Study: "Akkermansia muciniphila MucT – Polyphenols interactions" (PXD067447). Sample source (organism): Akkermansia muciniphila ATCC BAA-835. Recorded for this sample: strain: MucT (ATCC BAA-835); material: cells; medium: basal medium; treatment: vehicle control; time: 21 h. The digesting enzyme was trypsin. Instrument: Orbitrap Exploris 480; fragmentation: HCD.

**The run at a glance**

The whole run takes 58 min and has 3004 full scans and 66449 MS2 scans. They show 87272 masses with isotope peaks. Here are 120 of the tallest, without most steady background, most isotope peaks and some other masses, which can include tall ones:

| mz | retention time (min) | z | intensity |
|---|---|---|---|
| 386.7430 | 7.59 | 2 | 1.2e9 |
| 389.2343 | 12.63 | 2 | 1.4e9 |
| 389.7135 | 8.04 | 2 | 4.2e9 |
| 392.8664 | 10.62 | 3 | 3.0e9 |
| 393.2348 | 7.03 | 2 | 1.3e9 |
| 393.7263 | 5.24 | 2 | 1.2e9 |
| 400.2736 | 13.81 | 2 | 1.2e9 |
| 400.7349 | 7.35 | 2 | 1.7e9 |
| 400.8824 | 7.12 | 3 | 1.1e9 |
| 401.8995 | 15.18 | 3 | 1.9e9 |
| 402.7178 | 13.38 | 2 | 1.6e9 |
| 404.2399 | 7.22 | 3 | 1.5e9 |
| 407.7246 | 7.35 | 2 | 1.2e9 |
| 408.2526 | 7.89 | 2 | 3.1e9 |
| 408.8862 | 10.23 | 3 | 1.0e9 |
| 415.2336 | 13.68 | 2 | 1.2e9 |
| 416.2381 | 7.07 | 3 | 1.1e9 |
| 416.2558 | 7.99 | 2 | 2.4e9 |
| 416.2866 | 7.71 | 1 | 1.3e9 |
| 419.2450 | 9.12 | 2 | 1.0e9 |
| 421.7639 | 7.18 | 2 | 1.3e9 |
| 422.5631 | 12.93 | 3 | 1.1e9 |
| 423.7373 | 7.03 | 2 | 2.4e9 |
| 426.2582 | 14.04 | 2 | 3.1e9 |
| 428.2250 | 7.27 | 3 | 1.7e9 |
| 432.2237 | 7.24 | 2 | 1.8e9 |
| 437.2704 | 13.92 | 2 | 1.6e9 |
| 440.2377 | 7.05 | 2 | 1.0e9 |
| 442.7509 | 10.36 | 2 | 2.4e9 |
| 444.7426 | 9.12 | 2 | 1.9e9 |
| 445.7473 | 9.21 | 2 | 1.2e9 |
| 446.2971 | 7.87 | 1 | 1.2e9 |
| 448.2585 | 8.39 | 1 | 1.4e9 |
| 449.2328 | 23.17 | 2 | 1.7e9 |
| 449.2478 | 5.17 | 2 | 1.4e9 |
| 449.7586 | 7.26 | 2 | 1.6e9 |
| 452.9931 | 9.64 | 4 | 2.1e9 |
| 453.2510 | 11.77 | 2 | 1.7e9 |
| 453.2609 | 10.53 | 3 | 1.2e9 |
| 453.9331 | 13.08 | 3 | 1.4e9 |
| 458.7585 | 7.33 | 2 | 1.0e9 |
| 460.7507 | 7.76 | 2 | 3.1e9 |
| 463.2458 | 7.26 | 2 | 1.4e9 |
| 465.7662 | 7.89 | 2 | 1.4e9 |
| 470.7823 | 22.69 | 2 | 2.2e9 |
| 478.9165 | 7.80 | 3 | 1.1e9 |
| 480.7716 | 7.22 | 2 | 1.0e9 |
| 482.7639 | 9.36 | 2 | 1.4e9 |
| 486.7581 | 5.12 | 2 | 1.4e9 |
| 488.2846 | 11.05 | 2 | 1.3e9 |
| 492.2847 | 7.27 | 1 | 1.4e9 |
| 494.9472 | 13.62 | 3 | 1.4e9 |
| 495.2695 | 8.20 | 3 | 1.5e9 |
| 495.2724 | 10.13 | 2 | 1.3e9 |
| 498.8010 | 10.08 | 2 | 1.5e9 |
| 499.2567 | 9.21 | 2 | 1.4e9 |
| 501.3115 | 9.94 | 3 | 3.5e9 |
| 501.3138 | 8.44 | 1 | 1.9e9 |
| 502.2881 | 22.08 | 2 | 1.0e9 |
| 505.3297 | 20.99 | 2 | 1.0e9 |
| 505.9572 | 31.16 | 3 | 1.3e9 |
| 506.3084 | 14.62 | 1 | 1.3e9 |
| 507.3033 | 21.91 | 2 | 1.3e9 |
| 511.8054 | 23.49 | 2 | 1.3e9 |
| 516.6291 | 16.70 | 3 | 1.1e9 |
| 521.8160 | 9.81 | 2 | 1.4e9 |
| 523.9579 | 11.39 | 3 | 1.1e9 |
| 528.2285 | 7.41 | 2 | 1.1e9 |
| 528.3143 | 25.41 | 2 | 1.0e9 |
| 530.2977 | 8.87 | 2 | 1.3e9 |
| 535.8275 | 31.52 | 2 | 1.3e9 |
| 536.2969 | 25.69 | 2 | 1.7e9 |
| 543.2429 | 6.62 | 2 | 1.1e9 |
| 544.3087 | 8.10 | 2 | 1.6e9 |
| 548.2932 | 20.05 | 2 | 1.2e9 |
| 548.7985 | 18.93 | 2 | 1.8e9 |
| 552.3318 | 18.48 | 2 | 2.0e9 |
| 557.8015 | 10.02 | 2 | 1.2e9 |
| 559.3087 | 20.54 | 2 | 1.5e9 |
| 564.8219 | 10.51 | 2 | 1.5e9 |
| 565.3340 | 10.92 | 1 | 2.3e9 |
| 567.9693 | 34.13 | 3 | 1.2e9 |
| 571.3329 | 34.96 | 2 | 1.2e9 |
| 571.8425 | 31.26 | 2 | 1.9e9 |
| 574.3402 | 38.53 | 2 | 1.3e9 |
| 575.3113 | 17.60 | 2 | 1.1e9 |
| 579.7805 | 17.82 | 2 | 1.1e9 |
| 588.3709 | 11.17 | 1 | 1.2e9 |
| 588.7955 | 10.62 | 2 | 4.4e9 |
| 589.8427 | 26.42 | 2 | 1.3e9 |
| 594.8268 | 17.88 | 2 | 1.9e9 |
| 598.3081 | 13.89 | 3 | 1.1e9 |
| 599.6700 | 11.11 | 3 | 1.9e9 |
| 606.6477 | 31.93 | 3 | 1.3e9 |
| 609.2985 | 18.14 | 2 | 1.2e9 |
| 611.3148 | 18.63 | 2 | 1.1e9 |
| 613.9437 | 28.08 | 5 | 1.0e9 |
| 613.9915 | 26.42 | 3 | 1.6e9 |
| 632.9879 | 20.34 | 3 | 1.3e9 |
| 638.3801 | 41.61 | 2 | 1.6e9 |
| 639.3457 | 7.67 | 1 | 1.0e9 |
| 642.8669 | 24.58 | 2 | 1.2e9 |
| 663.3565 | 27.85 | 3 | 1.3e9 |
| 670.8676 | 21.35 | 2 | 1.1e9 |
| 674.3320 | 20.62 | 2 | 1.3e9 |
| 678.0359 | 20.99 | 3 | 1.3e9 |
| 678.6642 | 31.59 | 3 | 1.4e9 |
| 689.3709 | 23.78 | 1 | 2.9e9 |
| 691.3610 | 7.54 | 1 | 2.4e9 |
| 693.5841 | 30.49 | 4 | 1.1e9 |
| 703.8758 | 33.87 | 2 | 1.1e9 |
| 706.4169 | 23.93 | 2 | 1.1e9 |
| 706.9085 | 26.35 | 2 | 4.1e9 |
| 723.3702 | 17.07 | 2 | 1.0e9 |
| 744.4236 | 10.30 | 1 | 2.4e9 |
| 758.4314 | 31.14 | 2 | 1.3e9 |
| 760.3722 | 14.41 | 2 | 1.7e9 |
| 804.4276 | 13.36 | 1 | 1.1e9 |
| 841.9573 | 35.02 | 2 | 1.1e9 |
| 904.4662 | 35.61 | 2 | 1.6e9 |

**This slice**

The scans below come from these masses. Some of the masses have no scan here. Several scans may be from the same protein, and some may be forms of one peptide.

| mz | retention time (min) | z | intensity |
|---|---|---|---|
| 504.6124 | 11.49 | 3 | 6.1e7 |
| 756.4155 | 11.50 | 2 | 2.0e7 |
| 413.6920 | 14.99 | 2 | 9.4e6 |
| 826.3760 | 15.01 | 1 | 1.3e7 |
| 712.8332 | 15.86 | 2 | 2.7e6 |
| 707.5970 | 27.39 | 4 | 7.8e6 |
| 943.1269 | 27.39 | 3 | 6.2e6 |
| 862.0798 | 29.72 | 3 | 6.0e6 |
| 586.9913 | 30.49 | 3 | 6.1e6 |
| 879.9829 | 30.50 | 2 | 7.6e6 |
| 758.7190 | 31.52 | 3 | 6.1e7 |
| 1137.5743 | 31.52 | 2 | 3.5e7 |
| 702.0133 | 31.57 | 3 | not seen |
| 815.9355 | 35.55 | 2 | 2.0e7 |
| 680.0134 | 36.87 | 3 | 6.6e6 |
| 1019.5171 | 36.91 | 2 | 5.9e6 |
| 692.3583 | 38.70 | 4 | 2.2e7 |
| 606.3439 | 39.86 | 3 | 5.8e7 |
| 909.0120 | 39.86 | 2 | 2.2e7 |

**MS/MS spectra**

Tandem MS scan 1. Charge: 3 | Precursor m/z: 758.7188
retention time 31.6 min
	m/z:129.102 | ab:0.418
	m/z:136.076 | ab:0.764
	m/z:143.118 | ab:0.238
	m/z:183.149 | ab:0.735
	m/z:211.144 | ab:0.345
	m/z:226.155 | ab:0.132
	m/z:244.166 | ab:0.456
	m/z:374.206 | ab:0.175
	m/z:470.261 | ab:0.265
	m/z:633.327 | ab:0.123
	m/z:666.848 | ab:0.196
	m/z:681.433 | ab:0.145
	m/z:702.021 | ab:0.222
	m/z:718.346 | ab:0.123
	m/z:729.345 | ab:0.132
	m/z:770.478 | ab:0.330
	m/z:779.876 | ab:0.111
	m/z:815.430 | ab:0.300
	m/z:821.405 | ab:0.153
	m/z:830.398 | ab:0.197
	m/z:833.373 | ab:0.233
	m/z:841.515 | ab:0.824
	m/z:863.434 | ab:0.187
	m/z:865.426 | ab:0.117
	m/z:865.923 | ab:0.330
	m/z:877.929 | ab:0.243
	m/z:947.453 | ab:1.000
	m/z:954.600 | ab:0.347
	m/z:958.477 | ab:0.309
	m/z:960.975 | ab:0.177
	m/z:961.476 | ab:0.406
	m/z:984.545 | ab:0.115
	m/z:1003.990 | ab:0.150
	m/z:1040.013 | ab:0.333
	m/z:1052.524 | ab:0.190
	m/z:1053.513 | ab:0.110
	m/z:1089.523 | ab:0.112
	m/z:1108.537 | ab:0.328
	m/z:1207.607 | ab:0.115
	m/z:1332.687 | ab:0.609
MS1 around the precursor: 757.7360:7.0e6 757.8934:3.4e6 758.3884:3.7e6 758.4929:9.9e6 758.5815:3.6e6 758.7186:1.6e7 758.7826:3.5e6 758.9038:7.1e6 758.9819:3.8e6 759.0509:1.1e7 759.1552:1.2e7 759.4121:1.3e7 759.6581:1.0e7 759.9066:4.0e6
Annotated peaks: 718.35 is y7, 833.37 is y8, 961.48 is y9, 1108.54 is y10, 1207.61 is y11, 729.35 is y13^2+, 779.88 is y14^2+, 830.40 is y15^2+, 865.92 is y16^2+, 947.45 is y17^2+, 1003.99 is y18^2+, 1052.52 is y19^2+, 702.02 is y19^3+, 821.41 is y15-18^2+, 877.93 is b16-18^2+, 143.12 is a2, 374.21 is int. PIY, 136.08 is imm(Y)
Likeliest peptide: AVPIYATTSYVFKDSEQAAGR (99%)
From: O-acetylhomoserine/O-acetylserine sulfhydrylase (Amuc_2013, B2UP52)
Likely interfering peptide: KIVLASSAAIYGDNPTVPKLETMYPEPK (4+), giving 244.17 is y2, 470.26 is y4, 633.33 is y5, 770.48 is b8, 841.52 is b9, 954.60 is b10, 1332.69 is y11

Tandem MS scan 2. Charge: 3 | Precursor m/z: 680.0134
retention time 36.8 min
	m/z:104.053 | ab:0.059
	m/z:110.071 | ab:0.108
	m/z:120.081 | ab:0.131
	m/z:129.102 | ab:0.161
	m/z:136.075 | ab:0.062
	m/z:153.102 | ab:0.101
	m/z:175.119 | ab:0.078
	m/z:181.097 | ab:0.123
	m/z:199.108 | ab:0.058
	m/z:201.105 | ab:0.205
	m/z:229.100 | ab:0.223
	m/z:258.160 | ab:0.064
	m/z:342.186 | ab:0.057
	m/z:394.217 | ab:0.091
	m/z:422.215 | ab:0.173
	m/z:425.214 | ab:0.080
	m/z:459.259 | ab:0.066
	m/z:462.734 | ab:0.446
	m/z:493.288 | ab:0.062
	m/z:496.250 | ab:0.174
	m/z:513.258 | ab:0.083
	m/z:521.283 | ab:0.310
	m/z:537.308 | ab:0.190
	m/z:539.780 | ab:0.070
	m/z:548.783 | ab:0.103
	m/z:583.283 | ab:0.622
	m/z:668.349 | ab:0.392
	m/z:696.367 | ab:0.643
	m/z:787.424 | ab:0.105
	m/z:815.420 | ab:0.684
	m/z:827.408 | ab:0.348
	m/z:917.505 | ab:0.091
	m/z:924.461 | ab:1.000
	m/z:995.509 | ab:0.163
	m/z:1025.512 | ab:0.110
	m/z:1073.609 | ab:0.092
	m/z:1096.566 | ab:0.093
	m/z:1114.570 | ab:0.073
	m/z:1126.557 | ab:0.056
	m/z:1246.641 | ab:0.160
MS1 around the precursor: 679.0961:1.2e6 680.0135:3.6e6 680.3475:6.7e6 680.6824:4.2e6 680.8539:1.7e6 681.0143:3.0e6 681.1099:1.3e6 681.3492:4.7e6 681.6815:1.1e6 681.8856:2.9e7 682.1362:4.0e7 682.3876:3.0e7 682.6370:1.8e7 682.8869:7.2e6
Annotated peaks: 175.12 is y1, 425.21 is y3, 496.25 is y4, 583.28 is y5, 696.37 is y6, 827.41 is y7, 924.46 is y8, 462.73 is y8^2+, 1025.51 is y9, 513.26 is y9^2+, 1126.56 is y10, 422.22 is b4, 521.28 is b5, 668.35 is b6, 815.42 is b7, 1114.57 is b10, 995.51 is b9-18, 1096.57 is b10-18, 548.78 is b10-18^2+, 394.22 is a4, 493.29 is a5, 787.42 is a7, 181.10 is int. PT-18, 199.11 is int. PT, 201.11 is int. PM-28, 229.10 is int. PM, 342.19 is int. PML, 104.05 is imm(M), 110.07 is imm(H), 120.08 is imm(F), 136.08 is imm(Y)
Likeliest peptide: ANVHVFFPTTPMLSAYSR (99%)
From: Molecular chaperone (Amuc_1789, B2UMQ1)

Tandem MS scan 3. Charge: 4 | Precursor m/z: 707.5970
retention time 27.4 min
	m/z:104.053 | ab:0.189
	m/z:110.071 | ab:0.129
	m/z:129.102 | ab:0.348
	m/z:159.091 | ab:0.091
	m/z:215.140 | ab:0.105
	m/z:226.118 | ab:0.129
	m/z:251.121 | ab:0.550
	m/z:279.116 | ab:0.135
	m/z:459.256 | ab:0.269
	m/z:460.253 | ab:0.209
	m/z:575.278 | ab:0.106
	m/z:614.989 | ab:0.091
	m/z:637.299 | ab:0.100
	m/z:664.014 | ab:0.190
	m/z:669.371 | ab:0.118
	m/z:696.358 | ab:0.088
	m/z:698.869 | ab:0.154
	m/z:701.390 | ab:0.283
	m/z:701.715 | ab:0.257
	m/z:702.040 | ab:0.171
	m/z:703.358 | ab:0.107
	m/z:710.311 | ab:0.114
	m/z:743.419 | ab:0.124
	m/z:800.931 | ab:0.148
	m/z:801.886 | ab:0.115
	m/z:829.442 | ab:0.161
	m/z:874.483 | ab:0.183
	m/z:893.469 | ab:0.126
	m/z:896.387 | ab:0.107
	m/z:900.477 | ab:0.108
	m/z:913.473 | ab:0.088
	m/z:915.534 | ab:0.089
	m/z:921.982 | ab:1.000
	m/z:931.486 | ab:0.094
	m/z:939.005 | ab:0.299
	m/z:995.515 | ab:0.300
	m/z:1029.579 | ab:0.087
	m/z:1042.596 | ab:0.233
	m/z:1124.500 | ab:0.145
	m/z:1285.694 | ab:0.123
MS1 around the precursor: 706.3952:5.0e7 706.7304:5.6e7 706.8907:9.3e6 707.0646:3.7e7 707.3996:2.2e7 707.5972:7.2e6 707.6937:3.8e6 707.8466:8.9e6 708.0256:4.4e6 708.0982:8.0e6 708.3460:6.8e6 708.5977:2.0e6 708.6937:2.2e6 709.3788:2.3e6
Annotated peaks: 459.26 is y4, 701.39 is y6, 829.44 is y8, 900.48 is y9, 710.31 is b6, 896.39 is b7, 1124.50 is b9, 801.89 is b13^2+, 129.10 is y1-18, 110.07 is imm(H), 159.09 is imm(W)
Likeliest peptide: SREYSSWLDIHVEHSTAGAELPQSK (90%)
From: Molecular chaperone (Amuc_1789, B2UMQ1)

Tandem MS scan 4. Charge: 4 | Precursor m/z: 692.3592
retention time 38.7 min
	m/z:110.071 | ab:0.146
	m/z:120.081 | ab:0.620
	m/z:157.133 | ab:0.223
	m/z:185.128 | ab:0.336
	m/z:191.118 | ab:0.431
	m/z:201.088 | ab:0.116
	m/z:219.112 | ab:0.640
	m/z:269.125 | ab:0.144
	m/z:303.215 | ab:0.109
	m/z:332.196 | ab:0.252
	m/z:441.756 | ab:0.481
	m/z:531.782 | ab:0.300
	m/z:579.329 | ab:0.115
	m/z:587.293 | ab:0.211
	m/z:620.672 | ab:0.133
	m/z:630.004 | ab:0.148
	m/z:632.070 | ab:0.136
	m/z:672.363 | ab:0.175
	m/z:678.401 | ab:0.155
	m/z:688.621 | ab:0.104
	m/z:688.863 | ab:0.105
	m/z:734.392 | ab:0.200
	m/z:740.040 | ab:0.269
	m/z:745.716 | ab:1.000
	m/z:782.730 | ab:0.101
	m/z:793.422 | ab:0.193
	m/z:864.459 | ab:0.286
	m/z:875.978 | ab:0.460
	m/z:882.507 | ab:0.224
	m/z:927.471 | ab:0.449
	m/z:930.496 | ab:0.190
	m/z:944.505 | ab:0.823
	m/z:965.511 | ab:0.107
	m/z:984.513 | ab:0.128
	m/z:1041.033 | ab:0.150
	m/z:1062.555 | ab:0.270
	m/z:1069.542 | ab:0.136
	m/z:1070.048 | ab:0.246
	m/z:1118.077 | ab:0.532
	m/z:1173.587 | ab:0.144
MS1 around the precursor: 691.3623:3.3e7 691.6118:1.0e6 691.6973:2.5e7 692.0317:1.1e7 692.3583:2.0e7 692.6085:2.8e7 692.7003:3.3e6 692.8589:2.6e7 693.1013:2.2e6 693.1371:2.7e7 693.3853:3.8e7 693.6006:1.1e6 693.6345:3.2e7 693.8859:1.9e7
Annotated peaks: 303.22 is y2, 579.33 is y4, 678.40 is y5, 793.42 is y6, 864.46 is y7, 965.51 is y8, 1062.56 is y9, 531.78 is y9^2+, 927.47 is y15^2+, 1041.03 is y17^2+, 1069.54 is y18^2+, 1118.08 is y19^2+, 745.72 is y19^3+, 219.11 is b2, 332.20 is b3, 1173.59 is y20-18^2+, 191.12 is a2, 157.13 is int. AL-28, 185.13 is int. AL, 201.09 is int. AE, 269.13 is int. PGN, 120.08 is imm(F), 1070.05 is y18^2+ isotope
Likeliest peptide: FALAEPGNIYNRLMNPTADVFEKR (99%)
From: O-acetylhomoserine/O-acetylserine sulfhydrylase (Amuc_2013, B2UP52)

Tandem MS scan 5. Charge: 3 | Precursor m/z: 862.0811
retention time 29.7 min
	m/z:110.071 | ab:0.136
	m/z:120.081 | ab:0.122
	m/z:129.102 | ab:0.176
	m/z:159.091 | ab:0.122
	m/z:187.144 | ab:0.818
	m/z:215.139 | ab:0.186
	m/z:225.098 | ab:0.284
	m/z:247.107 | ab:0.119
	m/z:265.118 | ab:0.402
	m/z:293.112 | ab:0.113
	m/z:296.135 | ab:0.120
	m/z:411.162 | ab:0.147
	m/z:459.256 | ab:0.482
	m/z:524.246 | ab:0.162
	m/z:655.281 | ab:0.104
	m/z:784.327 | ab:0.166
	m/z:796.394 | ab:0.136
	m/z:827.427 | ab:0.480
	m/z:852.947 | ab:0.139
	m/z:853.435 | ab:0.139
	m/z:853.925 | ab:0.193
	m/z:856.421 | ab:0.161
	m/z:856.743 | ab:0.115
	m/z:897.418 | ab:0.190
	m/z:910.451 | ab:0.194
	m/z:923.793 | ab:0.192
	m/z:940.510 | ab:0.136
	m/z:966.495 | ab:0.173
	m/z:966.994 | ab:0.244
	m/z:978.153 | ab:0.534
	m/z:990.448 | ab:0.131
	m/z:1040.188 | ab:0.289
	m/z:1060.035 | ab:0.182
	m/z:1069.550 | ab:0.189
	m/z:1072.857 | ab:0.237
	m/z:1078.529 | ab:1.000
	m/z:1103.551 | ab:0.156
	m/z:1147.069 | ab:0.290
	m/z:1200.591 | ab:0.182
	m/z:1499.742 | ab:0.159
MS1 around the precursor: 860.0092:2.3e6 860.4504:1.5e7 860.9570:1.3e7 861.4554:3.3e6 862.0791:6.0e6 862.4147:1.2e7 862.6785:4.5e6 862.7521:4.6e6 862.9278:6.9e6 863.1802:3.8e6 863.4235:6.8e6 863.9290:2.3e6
Annotated peaks: 459.26 is y4, 966.50 is y18^2+, 293.11 is b2, 129.10 is y1-18, 265.12 is a2, 856.42 is p-17^3+, 110.07 is imm(H), 159.09 is imm(W), 966.99 is y18^2+ isotope
Likeliest peptide: EYSSWLDIHVEHSTAGAELPQSK (60%)
From: Molecular chaperone (Amuc_1789, B2UMQ1), if the peptide is right

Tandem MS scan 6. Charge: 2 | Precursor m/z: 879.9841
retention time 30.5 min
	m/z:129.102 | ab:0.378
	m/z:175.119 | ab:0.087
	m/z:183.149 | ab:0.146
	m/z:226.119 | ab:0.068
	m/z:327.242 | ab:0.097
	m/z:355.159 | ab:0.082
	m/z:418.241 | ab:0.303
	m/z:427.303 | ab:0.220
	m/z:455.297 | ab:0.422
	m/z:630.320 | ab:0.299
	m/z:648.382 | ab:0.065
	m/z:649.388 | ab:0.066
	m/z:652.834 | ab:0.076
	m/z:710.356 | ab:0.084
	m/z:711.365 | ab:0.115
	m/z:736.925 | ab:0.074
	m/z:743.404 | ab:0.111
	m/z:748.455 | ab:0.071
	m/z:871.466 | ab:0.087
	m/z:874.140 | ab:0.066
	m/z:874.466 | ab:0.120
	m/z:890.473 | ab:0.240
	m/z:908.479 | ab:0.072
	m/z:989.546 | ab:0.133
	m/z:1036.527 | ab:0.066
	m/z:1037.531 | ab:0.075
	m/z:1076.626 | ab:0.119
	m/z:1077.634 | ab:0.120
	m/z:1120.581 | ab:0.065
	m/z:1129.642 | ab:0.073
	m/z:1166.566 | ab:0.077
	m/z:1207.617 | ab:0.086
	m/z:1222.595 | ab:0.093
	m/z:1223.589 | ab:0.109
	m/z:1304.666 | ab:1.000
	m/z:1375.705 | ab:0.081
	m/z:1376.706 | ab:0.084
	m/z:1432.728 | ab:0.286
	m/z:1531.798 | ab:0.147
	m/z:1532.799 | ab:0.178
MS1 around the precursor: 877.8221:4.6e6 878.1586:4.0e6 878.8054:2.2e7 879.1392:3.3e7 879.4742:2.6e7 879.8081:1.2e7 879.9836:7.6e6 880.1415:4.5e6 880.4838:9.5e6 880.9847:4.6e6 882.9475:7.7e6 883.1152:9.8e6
Annotated peaks: 175.12 is y1, 418.24 is y4, 630.32 is y6, 743.40 is y7, 890.47 is y8, 989.55 is y9, 1120.58 is y10, 1207.62 is y11, 1304.67 is y12, 652.83 is y12^2+, 1375.71 is y13, 1432.73 is y14, 1531.80 is y15, 327.24 is b3, 455.30 is b5, 1129.64 is b11, 427.30 is a5, 871.47 is p-17^2+, 226.12 is int. GAP, 1376.71 is y13 isotope, 1532.80 is y15 isotope
Likeliest peptide: KVVGAPSMVFLPDGSVR (99%)
From: Molecular chaperone (Amuc_1789, B2UMQ1)

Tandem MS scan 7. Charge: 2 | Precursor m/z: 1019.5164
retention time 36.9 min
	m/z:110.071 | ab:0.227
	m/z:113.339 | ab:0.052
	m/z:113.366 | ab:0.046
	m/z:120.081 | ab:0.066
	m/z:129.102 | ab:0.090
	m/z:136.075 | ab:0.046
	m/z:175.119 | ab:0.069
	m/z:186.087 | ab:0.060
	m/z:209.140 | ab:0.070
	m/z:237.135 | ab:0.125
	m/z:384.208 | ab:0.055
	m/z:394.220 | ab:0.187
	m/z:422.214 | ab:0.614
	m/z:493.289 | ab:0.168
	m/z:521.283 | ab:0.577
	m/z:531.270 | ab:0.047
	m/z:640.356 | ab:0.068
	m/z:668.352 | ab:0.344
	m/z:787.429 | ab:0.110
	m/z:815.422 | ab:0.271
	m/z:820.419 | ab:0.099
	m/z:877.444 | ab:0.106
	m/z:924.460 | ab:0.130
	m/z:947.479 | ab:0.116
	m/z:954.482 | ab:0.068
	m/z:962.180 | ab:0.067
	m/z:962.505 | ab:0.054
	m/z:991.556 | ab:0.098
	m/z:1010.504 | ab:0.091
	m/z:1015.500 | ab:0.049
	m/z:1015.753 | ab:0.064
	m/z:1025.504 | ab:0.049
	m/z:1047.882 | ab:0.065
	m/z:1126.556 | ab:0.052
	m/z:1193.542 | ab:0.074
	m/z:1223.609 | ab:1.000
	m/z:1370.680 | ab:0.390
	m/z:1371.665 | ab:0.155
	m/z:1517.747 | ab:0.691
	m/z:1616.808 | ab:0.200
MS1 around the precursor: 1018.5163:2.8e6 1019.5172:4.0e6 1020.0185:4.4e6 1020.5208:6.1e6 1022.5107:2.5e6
The same neutral mass as scan 2, in a different charge state and at about the same time. Shared peaks include scan 2's b4, b5, b6, b7, y1, y8, y9 and y10.
Annotated peaks: 175.12 is y1, 924.46 is y8, 1025.50 is y9, 1126.56 is y10, 1223.61 is y11, 1370.68 is y12, 1517.75 is y13, 1616.81 is y14, 877.44 is y15^2+, 186.09 is b2, 422.21 is b4, 521.28 is b5, 668.35 is b6, 815.42 is b7, 394.22 is a4, 493.29 is a5, 640.36 is a6, 787.43 is a7, 1010.50 is p-18^2+, 209.14 is int. VH-28, 237.14 is int. VH, 531.27 is int. HVFF, 110.07 is imm(H), 120.08 is imm(F), 136.08 is imm(Y)
Likeliest peptide: ANVHVFFPTTPMLSAYSR (99%)
From: Molecular chaperone (Amuc_1789, B2UMQ1)

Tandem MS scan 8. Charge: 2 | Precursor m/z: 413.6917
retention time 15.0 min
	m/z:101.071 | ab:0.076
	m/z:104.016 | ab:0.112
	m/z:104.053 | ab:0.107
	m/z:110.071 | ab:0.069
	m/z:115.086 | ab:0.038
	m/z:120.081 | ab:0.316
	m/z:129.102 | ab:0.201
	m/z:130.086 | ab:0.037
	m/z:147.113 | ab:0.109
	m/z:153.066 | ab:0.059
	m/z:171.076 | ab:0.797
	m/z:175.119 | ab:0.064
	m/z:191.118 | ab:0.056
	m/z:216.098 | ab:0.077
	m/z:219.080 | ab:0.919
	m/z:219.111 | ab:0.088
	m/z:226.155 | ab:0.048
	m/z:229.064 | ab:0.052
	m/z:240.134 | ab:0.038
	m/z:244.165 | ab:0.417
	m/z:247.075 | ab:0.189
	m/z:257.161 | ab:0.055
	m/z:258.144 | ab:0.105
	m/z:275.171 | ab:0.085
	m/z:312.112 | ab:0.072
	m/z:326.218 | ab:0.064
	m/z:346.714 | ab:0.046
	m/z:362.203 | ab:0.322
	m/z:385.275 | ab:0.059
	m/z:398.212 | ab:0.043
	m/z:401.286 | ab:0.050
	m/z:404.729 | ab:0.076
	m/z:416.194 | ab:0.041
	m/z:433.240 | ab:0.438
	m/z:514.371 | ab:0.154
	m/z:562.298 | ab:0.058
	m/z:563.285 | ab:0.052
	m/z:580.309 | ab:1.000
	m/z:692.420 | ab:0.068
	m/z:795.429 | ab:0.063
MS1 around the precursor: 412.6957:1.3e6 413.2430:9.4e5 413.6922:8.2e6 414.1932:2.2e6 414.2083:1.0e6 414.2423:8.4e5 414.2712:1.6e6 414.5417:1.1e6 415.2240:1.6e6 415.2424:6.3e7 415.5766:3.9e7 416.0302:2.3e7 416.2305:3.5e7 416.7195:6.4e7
Annotated peaks: 147.11 is y1, 275.17 is y2, 362.20 is y3, 433.24 is y4, 580.31 is y5, 247.08 is b2, 129.10 is y1-18, 130.09 is y1-17, 257.16 is y2-18, 258.14 is y2-17, 562.30 is y5-18, 563.29 is y5-17, 229.06 is b2-18, 219.08 is a2, 191.12 is int. FA-28, 216.10 is int. SQ, 219.11 is int. FA, 101.07 is imm(Q), 104.05 is imm(M), 120.08 is imm(F)
Likeliest peptide: DMFASQK (99%)
From: Molecular chaperone (Amuc_1789, B2UMQ1)

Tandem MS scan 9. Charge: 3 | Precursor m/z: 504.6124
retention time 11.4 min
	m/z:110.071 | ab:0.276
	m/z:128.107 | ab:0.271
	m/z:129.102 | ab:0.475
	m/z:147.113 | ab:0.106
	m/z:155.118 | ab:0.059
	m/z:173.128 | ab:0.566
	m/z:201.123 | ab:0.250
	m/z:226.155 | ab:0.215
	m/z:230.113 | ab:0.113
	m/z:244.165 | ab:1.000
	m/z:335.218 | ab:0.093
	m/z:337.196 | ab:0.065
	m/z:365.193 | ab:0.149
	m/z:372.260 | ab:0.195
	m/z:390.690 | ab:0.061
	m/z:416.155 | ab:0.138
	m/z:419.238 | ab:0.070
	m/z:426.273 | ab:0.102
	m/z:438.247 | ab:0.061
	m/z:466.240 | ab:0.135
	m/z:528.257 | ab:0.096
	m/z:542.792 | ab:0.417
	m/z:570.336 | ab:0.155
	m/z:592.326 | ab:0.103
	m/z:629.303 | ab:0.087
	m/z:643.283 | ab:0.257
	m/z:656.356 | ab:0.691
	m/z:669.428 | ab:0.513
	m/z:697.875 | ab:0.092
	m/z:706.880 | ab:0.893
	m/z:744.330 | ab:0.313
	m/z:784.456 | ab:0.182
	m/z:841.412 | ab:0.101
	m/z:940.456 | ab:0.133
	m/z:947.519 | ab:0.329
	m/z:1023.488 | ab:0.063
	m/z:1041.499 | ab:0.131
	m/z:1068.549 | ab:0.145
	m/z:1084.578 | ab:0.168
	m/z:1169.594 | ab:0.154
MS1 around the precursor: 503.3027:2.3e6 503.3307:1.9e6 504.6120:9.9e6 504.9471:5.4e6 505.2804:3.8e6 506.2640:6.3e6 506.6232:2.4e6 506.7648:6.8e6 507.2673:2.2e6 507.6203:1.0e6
Annotated peaks: 147.11 is y1, 244.17 is y2, 372.26 is y3, 669.43 is y6, 335.22 is y6^2+, 784.46 is y7, 947.52 is y8, 1084.58 is y9, 542.79 is y9^2+, 592.33 is y10^2+, 656.36 is y12^2+, 706.88 is y13^2+, 201.12 is b2, 940.46 is b9, 1041.50 is b10, 129.10 is y1-18, 226.16 is y2-18, 697.88 is y13-18^2+, 1023.49 is b10-18, 173.13 is a2, 230.11 is int. TGA, 365.19 is int. GAVH, 416.16 is int. HYD, 426.27 is int. PTVK, 110.07 is imm(H)
Likeliest peptide: VTGAVHYDPTVKPK (99%)
From: Molecular chaperone (Amuc_1789, B2UMQ1)

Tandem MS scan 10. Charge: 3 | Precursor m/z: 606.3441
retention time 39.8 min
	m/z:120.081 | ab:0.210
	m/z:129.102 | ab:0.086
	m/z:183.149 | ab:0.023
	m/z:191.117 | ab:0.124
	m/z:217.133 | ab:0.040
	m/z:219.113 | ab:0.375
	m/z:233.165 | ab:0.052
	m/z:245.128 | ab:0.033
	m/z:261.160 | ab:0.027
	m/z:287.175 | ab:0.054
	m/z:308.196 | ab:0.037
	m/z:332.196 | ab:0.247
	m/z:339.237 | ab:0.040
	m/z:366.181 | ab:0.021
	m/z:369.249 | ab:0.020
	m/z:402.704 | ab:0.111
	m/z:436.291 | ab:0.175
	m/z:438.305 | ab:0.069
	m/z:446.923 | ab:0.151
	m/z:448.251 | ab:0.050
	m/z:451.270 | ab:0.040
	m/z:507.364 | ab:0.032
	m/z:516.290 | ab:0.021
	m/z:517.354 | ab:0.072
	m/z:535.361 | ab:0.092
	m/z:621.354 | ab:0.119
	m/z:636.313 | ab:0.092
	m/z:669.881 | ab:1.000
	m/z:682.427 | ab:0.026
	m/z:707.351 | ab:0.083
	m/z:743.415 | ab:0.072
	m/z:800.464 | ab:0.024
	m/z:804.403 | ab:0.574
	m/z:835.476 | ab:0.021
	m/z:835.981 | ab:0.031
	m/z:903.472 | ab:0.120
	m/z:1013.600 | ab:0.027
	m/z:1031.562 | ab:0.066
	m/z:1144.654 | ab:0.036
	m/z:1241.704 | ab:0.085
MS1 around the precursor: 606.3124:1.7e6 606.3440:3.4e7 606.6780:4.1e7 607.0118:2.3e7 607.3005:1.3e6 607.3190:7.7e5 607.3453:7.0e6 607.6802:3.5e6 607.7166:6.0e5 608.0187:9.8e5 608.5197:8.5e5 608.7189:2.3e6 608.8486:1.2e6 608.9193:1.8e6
Annotated peaks: 448.25 is y4, 636.31 is y6, 707.35 is y7, 804.40 is y8, 402.70 is y8^2+, 903.47 is y9, 1031.56 is y10, 516.29 is y10^2+, 1144.65 is y11, 1241.70 is y12, 621.35 is y12^2+, 669.88 is y13^2+, 743.42 is y14^2+, 835.48 is y16^2+, 219.11 is b2, 332.20 is b3, 191.12 is a2, 217.13 is int. FP-28, 233.17 is int. LF-28, 245.13 is int. FP, 261.16 is int. LF, 308.20 is int. PPL, 339.24 is int. PLK, 436.29 is int. PPLK, 438.31 is int. PLKV, 535.36 is int. PPLKV, 120.08 is imm(F), 835.98 is y16^2+ isotope
Likeliest peptide: FALFPPLKVPAGMSVSR (99%)
From: Molecular chaperone (Amuc_1789, B2UMQ1)

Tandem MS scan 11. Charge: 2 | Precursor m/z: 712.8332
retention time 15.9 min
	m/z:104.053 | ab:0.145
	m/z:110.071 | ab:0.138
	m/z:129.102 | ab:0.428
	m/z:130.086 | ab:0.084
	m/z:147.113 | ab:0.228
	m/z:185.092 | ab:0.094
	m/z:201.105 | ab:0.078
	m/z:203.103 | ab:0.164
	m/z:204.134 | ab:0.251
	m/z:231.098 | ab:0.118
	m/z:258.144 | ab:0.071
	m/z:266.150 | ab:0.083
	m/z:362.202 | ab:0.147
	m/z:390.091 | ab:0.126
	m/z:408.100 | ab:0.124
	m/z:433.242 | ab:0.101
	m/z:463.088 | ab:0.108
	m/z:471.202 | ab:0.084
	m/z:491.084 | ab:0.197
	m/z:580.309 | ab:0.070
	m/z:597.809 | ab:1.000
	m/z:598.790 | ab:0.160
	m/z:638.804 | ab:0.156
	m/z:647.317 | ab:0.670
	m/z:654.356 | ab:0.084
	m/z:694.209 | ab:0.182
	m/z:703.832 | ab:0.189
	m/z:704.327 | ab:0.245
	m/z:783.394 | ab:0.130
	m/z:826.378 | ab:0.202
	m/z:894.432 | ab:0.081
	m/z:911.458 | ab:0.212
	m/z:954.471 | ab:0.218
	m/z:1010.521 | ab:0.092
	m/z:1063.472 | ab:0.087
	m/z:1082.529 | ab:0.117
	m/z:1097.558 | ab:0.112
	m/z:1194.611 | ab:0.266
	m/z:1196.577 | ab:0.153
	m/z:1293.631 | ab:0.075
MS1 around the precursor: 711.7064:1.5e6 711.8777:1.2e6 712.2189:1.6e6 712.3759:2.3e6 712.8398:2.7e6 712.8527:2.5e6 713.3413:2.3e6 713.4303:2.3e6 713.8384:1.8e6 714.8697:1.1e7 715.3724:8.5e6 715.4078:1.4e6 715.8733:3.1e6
Compared with scan 8, this peptide measures about 598.28 Da heavier. The peaks in common include that scan's y1, y3, y4 and y5.
Annotated peaks: 147.11 is y1, 362.20 is y3, 433.24 is y4, 580.31 is y5, 826.38 is y7, 954.47 is y8, 1082.53 is y9, 1196.58 is y10, 598.79 is y10^2+, 1293.63 is y11, 647.32 is y11^2+, 471.20 is b4, 1063.47 is b9, 129.10 is y1-18, 130.09 is y1-17, 258.14 is y2-17, 638.80 is y11-17^2+, 201.11 is a2, 703.83 is p-18^2+, 704.33 is p-17^2+, 104.05 is imm(M)
Likeliest peptide: MPNQKDMFASQK (90%)
From: Molecular chaperone (Amuc_1789, B2UMQ1)
Likely interfering peptide: TEPSVQEAEAHVK (2+), giving 231.10 is b2, 654.36 is y6, 911.46 is y8, 1010.52 is y9, 1097.56 is y10, 1194.61 is y11

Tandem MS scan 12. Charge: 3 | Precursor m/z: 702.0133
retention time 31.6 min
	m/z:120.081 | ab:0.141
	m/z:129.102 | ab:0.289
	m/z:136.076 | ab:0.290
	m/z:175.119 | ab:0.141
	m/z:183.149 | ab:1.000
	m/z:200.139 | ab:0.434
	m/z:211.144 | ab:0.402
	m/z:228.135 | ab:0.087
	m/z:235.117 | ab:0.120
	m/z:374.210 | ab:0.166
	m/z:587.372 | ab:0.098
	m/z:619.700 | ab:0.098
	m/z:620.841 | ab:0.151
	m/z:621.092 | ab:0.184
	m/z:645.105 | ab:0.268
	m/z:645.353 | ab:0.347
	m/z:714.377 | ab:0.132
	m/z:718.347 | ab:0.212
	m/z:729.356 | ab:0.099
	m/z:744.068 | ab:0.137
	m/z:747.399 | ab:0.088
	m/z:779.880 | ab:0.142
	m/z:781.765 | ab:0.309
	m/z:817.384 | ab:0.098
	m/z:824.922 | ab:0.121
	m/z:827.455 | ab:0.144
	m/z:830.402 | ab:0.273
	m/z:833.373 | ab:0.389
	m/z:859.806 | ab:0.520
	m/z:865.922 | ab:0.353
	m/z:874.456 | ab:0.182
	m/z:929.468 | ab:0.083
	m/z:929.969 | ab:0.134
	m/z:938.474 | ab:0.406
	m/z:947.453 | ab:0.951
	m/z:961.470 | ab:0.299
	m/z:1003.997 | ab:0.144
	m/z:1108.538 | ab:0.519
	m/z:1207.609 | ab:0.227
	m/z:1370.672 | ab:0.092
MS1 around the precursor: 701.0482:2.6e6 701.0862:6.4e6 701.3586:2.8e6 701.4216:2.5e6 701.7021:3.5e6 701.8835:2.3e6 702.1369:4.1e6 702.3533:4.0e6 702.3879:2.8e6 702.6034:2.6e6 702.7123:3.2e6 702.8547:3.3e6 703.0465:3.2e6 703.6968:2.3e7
Relative to scan 1, the neutral mass is about 170.12 Da lighter. The peaks in common include scan 1's y9, y10, y11, y13^2+, y14^2+, y15^2+, y17^2+ and y18^2+.
Annotated peaks: 175.12 is y1, 718.35 is y7, 833.37 is y8, 961.47 is y9, 1108.54 is y10, 1207.61 is y11, 1370.67 is y12, 729.36 is y13^2+, 779.88 is y14^2+, 830.40 is y15^2+, 947.45 is y17^2+, 1004.00 is y18^2+, 211.14 is b2, 374.21 is b3, 865.92 is b15^2+, 183.15 is a2, 120.08 is imm(F), 136.08 is imm(Y)
Likeliest peptide: PIYATTSYVFKDSEQAAGR (99%)
From: O-acetylhomoserine/O-acetylserine sulfhydrylase (Amuc_2013, B2UP52)

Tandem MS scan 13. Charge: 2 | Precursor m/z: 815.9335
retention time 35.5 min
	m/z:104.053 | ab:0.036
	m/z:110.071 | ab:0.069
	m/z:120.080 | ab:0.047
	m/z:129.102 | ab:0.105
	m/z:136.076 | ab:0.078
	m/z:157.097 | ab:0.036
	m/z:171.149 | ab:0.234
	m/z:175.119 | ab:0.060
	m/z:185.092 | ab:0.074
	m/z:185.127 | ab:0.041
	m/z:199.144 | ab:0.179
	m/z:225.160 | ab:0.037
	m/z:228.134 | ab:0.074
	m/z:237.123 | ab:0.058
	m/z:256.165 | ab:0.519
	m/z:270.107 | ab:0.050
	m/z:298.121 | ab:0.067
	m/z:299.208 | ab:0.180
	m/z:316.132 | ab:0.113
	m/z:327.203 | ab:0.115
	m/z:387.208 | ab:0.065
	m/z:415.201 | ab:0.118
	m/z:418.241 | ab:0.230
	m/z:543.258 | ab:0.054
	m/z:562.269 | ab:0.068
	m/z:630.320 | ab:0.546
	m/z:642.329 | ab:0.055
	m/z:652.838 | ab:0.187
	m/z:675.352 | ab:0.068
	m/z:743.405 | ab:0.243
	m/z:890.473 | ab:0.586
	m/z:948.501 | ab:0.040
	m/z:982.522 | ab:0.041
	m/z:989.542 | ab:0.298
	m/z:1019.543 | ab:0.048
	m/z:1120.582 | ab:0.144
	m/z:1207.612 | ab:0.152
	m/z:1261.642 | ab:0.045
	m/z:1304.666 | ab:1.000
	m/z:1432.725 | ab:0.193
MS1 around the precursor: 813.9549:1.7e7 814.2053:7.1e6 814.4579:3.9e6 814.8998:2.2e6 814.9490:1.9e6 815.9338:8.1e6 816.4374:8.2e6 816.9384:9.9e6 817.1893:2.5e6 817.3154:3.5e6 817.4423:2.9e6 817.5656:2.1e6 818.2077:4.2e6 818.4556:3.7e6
Against scan 6, the neutral mass is about 128.10 Da lighter. Recurring here: that scan's y7, y8, y9, y10, y11, y12, y12^2+ and y14. Shifted by that mass: that scan's b3 to 199.14 (b2 here), b5 to 327.20 (b4 here).
Annotated peaks: 175.12 is y1, 418.24 is y4, 630.32 is y6, 743.41 is y7, 890.47 is y8, 989.54 is y9, 1120.58 is y10, 1207.61 is y11, 1304.67 is y12, 652.84 is y12^2+, 1432.73 is y14, 199.14 is b2, 256.17 is b3, 327.20 is b4, 642.33 is b7, 171.15 is a2, 299.21 is a4, 129.10 is int. VG-28, 157.10 is int. VG, 185.09 is int. PS, 228.13 is int. VGA, 270.11 is int. PDG, 298.12 is int. PSM-18, 316.13 is int. PSM, 415.20 is int. PSMV, 562.27 is int. PSMVF, 675.35 is int. PSMVFL, 104.05 is imm(M), 120.08 is imm(F)
Likeliest peptide: VVGAPSMVFLPDGSVR (99%)
From: Molecular chaperone (Amuc_1789, B2UMQ1)

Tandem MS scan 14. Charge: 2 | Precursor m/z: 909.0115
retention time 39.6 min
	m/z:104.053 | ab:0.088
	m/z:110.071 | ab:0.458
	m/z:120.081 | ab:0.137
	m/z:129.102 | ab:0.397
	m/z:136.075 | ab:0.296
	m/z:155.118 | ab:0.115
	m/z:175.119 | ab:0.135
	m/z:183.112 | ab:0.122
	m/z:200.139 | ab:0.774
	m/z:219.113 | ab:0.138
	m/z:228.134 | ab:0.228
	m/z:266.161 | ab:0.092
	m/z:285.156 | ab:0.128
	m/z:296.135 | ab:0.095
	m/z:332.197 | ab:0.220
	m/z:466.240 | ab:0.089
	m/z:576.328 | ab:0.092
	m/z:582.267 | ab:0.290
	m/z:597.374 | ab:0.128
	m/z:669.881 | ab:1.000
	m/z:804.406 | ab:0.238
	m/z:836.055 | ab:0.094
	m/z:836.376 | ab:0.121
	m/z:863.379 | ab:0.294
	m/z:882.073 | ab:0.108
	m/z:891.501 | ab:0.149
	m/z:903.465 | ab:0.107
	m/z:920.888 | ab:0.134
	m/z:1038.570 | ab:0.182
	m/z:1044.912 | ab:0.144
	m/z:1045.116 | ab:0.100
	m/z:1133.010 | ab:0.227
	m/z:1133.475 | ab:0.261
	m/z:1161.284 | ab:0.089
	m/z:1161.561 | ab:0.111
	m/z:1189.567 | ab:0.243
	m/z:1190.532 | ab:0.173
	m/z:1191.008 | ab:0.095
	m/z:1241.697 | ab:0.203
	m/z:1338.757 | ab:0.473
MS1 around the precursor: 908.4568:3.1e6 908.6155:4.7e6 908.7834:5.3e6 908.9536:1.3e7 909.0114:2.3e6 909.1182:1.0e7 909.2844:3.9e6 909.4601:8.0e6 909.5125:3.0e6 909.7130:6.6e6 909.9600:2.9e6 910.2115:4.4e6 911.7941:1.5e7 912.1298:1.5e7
Same neutral mass as scan 10, in a different charge state and at about the same time. The peaks in common include scan 10's b2, b3, y8, y9, y12 and y13^2+.
Annotated peaks: 175.12 is y1, 804.41 is y8, 903.47 is y9, 1241.70 is y12, 1338.76 is y13, 669.88 is y13^2+, 219.11 is b2, 332.20 is b3, 104.05 is imm(M), 120.08 is imm(F)
Likeliest peptide: FALFPPLKVPAGMSVSR (90%)
From: Molecular chaperone (Amuc_1789, B2UMQ1)

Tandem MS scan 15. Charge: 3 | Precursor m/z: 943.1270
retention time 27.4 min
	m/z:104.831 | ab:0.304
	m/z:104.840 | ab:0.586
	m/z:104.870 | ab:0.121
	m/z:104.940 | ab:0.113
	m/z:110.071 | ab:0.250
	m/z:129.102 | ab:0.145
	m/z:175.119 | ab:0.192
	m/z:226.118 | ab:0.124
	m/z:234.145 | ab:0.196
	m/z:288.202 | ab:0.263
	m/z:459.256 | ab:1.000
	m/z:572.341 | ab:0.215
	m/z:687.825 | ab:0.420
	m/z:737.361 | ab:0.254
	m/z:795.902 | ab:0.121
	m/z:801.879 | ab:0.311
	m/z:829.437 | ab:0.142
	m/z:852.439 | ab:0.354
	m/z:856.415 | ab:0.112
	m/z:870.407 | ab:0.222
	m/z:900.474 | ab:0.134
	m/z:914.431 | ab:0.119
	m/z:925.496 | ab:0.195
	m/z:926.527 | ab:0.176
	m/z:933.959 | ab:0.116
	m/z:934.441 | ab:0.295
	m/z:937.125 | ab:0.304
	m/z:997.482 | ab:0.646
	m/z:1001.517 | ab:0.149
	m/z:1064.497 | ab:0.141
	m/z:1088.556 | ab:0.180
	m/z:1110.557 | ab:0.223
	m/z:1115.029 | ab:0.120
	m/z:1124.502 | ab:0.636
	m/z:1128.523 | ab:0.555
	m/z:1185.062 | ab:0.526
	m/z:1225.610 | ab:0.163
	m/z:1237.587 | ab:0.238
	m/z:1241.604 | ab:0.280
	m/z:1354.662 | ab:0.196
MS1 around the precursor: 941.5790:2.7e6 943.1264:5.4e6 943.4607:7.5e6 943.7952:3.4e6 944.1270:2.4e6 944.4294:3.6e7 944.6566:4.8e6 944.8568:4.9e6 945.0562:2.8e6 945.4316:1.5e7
Same neutral mass as scan 3, at another charge and at about the same time. The peaks in common include that scan's b9, b13^2+, y4, y8 and y9.
Annotated peaks: 234.15 is y2, 459.26 is y4, 572.34 is y5, 829.44 is y8, 900.47 is y9, 1001.52 is y10, 1088.56 is y11, 1225.61 is y12, 1354.66 is y13, 795.90 is y15^2+, 852.44 is y16^2+, 1124.50 is b9, 1237.59 is b10, 687.83 is b11^2+, 737.36 is b12^2+, 801.88 is b13^2+, 870.41 is b14^2+, 1128.52 is b20^2+, 1185.06 is b21^2+, 129.10 is y1-18, 937.13 is p-18^3+, 226.12 is int. PQ, 110.07 is imm(H)
Likeliest peptide: SREYSSWLDIHVEHSTAGAELPQSK (99%)
From: Molecular chaperone (Amuc_1789, B2UMQ1)

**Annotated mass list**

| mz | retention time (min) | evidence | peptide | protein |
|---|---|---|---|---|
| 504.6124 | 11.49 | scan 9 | VTGAVHYDPTVKPK | Molecular chaperone (B2UMQ1) |
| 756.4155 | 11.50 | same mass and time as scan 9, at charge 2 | VTGAVHYDPTVKPK | Molecular chaperone (B2UMQ1) |
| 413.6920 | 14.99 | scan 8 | DMFASQK | Molecular chaperone (B2UMQ1) |
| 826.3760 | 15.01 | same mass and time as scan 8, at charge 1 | DMFASQK | Molecular chaperone (B2UMQ1) |
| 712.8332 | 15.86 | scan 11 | MPNQKDMFASQK | Molecular chaperone (B2UMQ1) |
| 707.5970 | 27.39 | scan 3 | SREYSSWLDIHVEHSTAGAELPQSK | Molecular chaperone (B2UMQ1) |
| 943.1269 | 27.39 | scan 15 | SREYSSWLDIHVEHSTAGAELPQSK | Molecular chaperone (B2UMQ1) |
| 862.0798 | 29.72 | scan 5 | EYSSWLDIHVEHSTAGAELPQSK (uncertain) | Molecular chaperone (B2UMQ1), if the peptide is right |
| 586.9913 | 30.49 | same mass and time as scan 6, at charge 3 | KVVGAPSMVFLPDGSVR | Molecular chaperone (B2UMQ1) |
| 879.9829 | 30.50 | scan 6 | KVVGAPSMVFLPDGSVR | Molecular chaperone (B2UMQ1) |
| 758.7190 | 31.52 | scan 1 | AVPIYATTSYVFKDSEQAAGR | O-acetylhomoserine/O-acetylserine sulfhydrylase (B2UP52) |
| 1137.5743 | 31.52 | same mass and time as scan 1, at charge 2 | AVPIYATTSYVFKDSEQAAGR | O-acetylhomoserine/O-acetylserine sulfhydrylase (B2UP52) |
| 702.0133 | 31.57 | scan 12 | PIYATTSYVFKDSEQAAGR | O-acetylhomoserine/O-acetylserine sulfhydrylase (B2UP52) |
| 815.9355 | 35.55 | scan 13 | VVGAPSMVFLPDGSVR | Molecular chaperone (B2UMQ1) |
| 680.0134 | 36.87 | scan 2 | ANVHVFFPTTPMLSAYSR | Molecular chaperone (B2UMQ1) |
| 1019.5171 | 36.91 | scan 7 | ANVHVFFPTTPMLSAYSR | Molecular chaperone (B2UMQ1) |
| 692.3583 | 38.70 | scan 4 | FALAEPGNIYNRLMNPTADVFEKR | O-acetylhomoserine/O-acetylserine sulfhydrylase (B2UP52) |
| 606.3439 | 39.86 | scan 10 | FALFPPLKVPAGMSVSR | Molecular chaperone (B2UMQ1) |
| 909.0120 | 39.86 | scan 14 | FALFPPLKVPAGMSVSR | Molecular chaperone (B2UMQ1) |

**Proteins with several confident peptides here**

- Scans 1, 4 and 12: 3 peptides of O-acetylhomoserine/O-acetylserine sulfhydrylase (Amuc_2013, B2UP52). These scans cover residues 27-71 of its 428 residues.
- Scans 2, 3, 6, 7, 8, 9, 10, 11, 13, 14 and 15: 8 peptides of Molecular chaperone (Amuc_1789, B2UMQ1). These scans cover residues 56-97, 121-132, 207-224 and 239-269 of its 280 residues. Scan 5 may belong here too.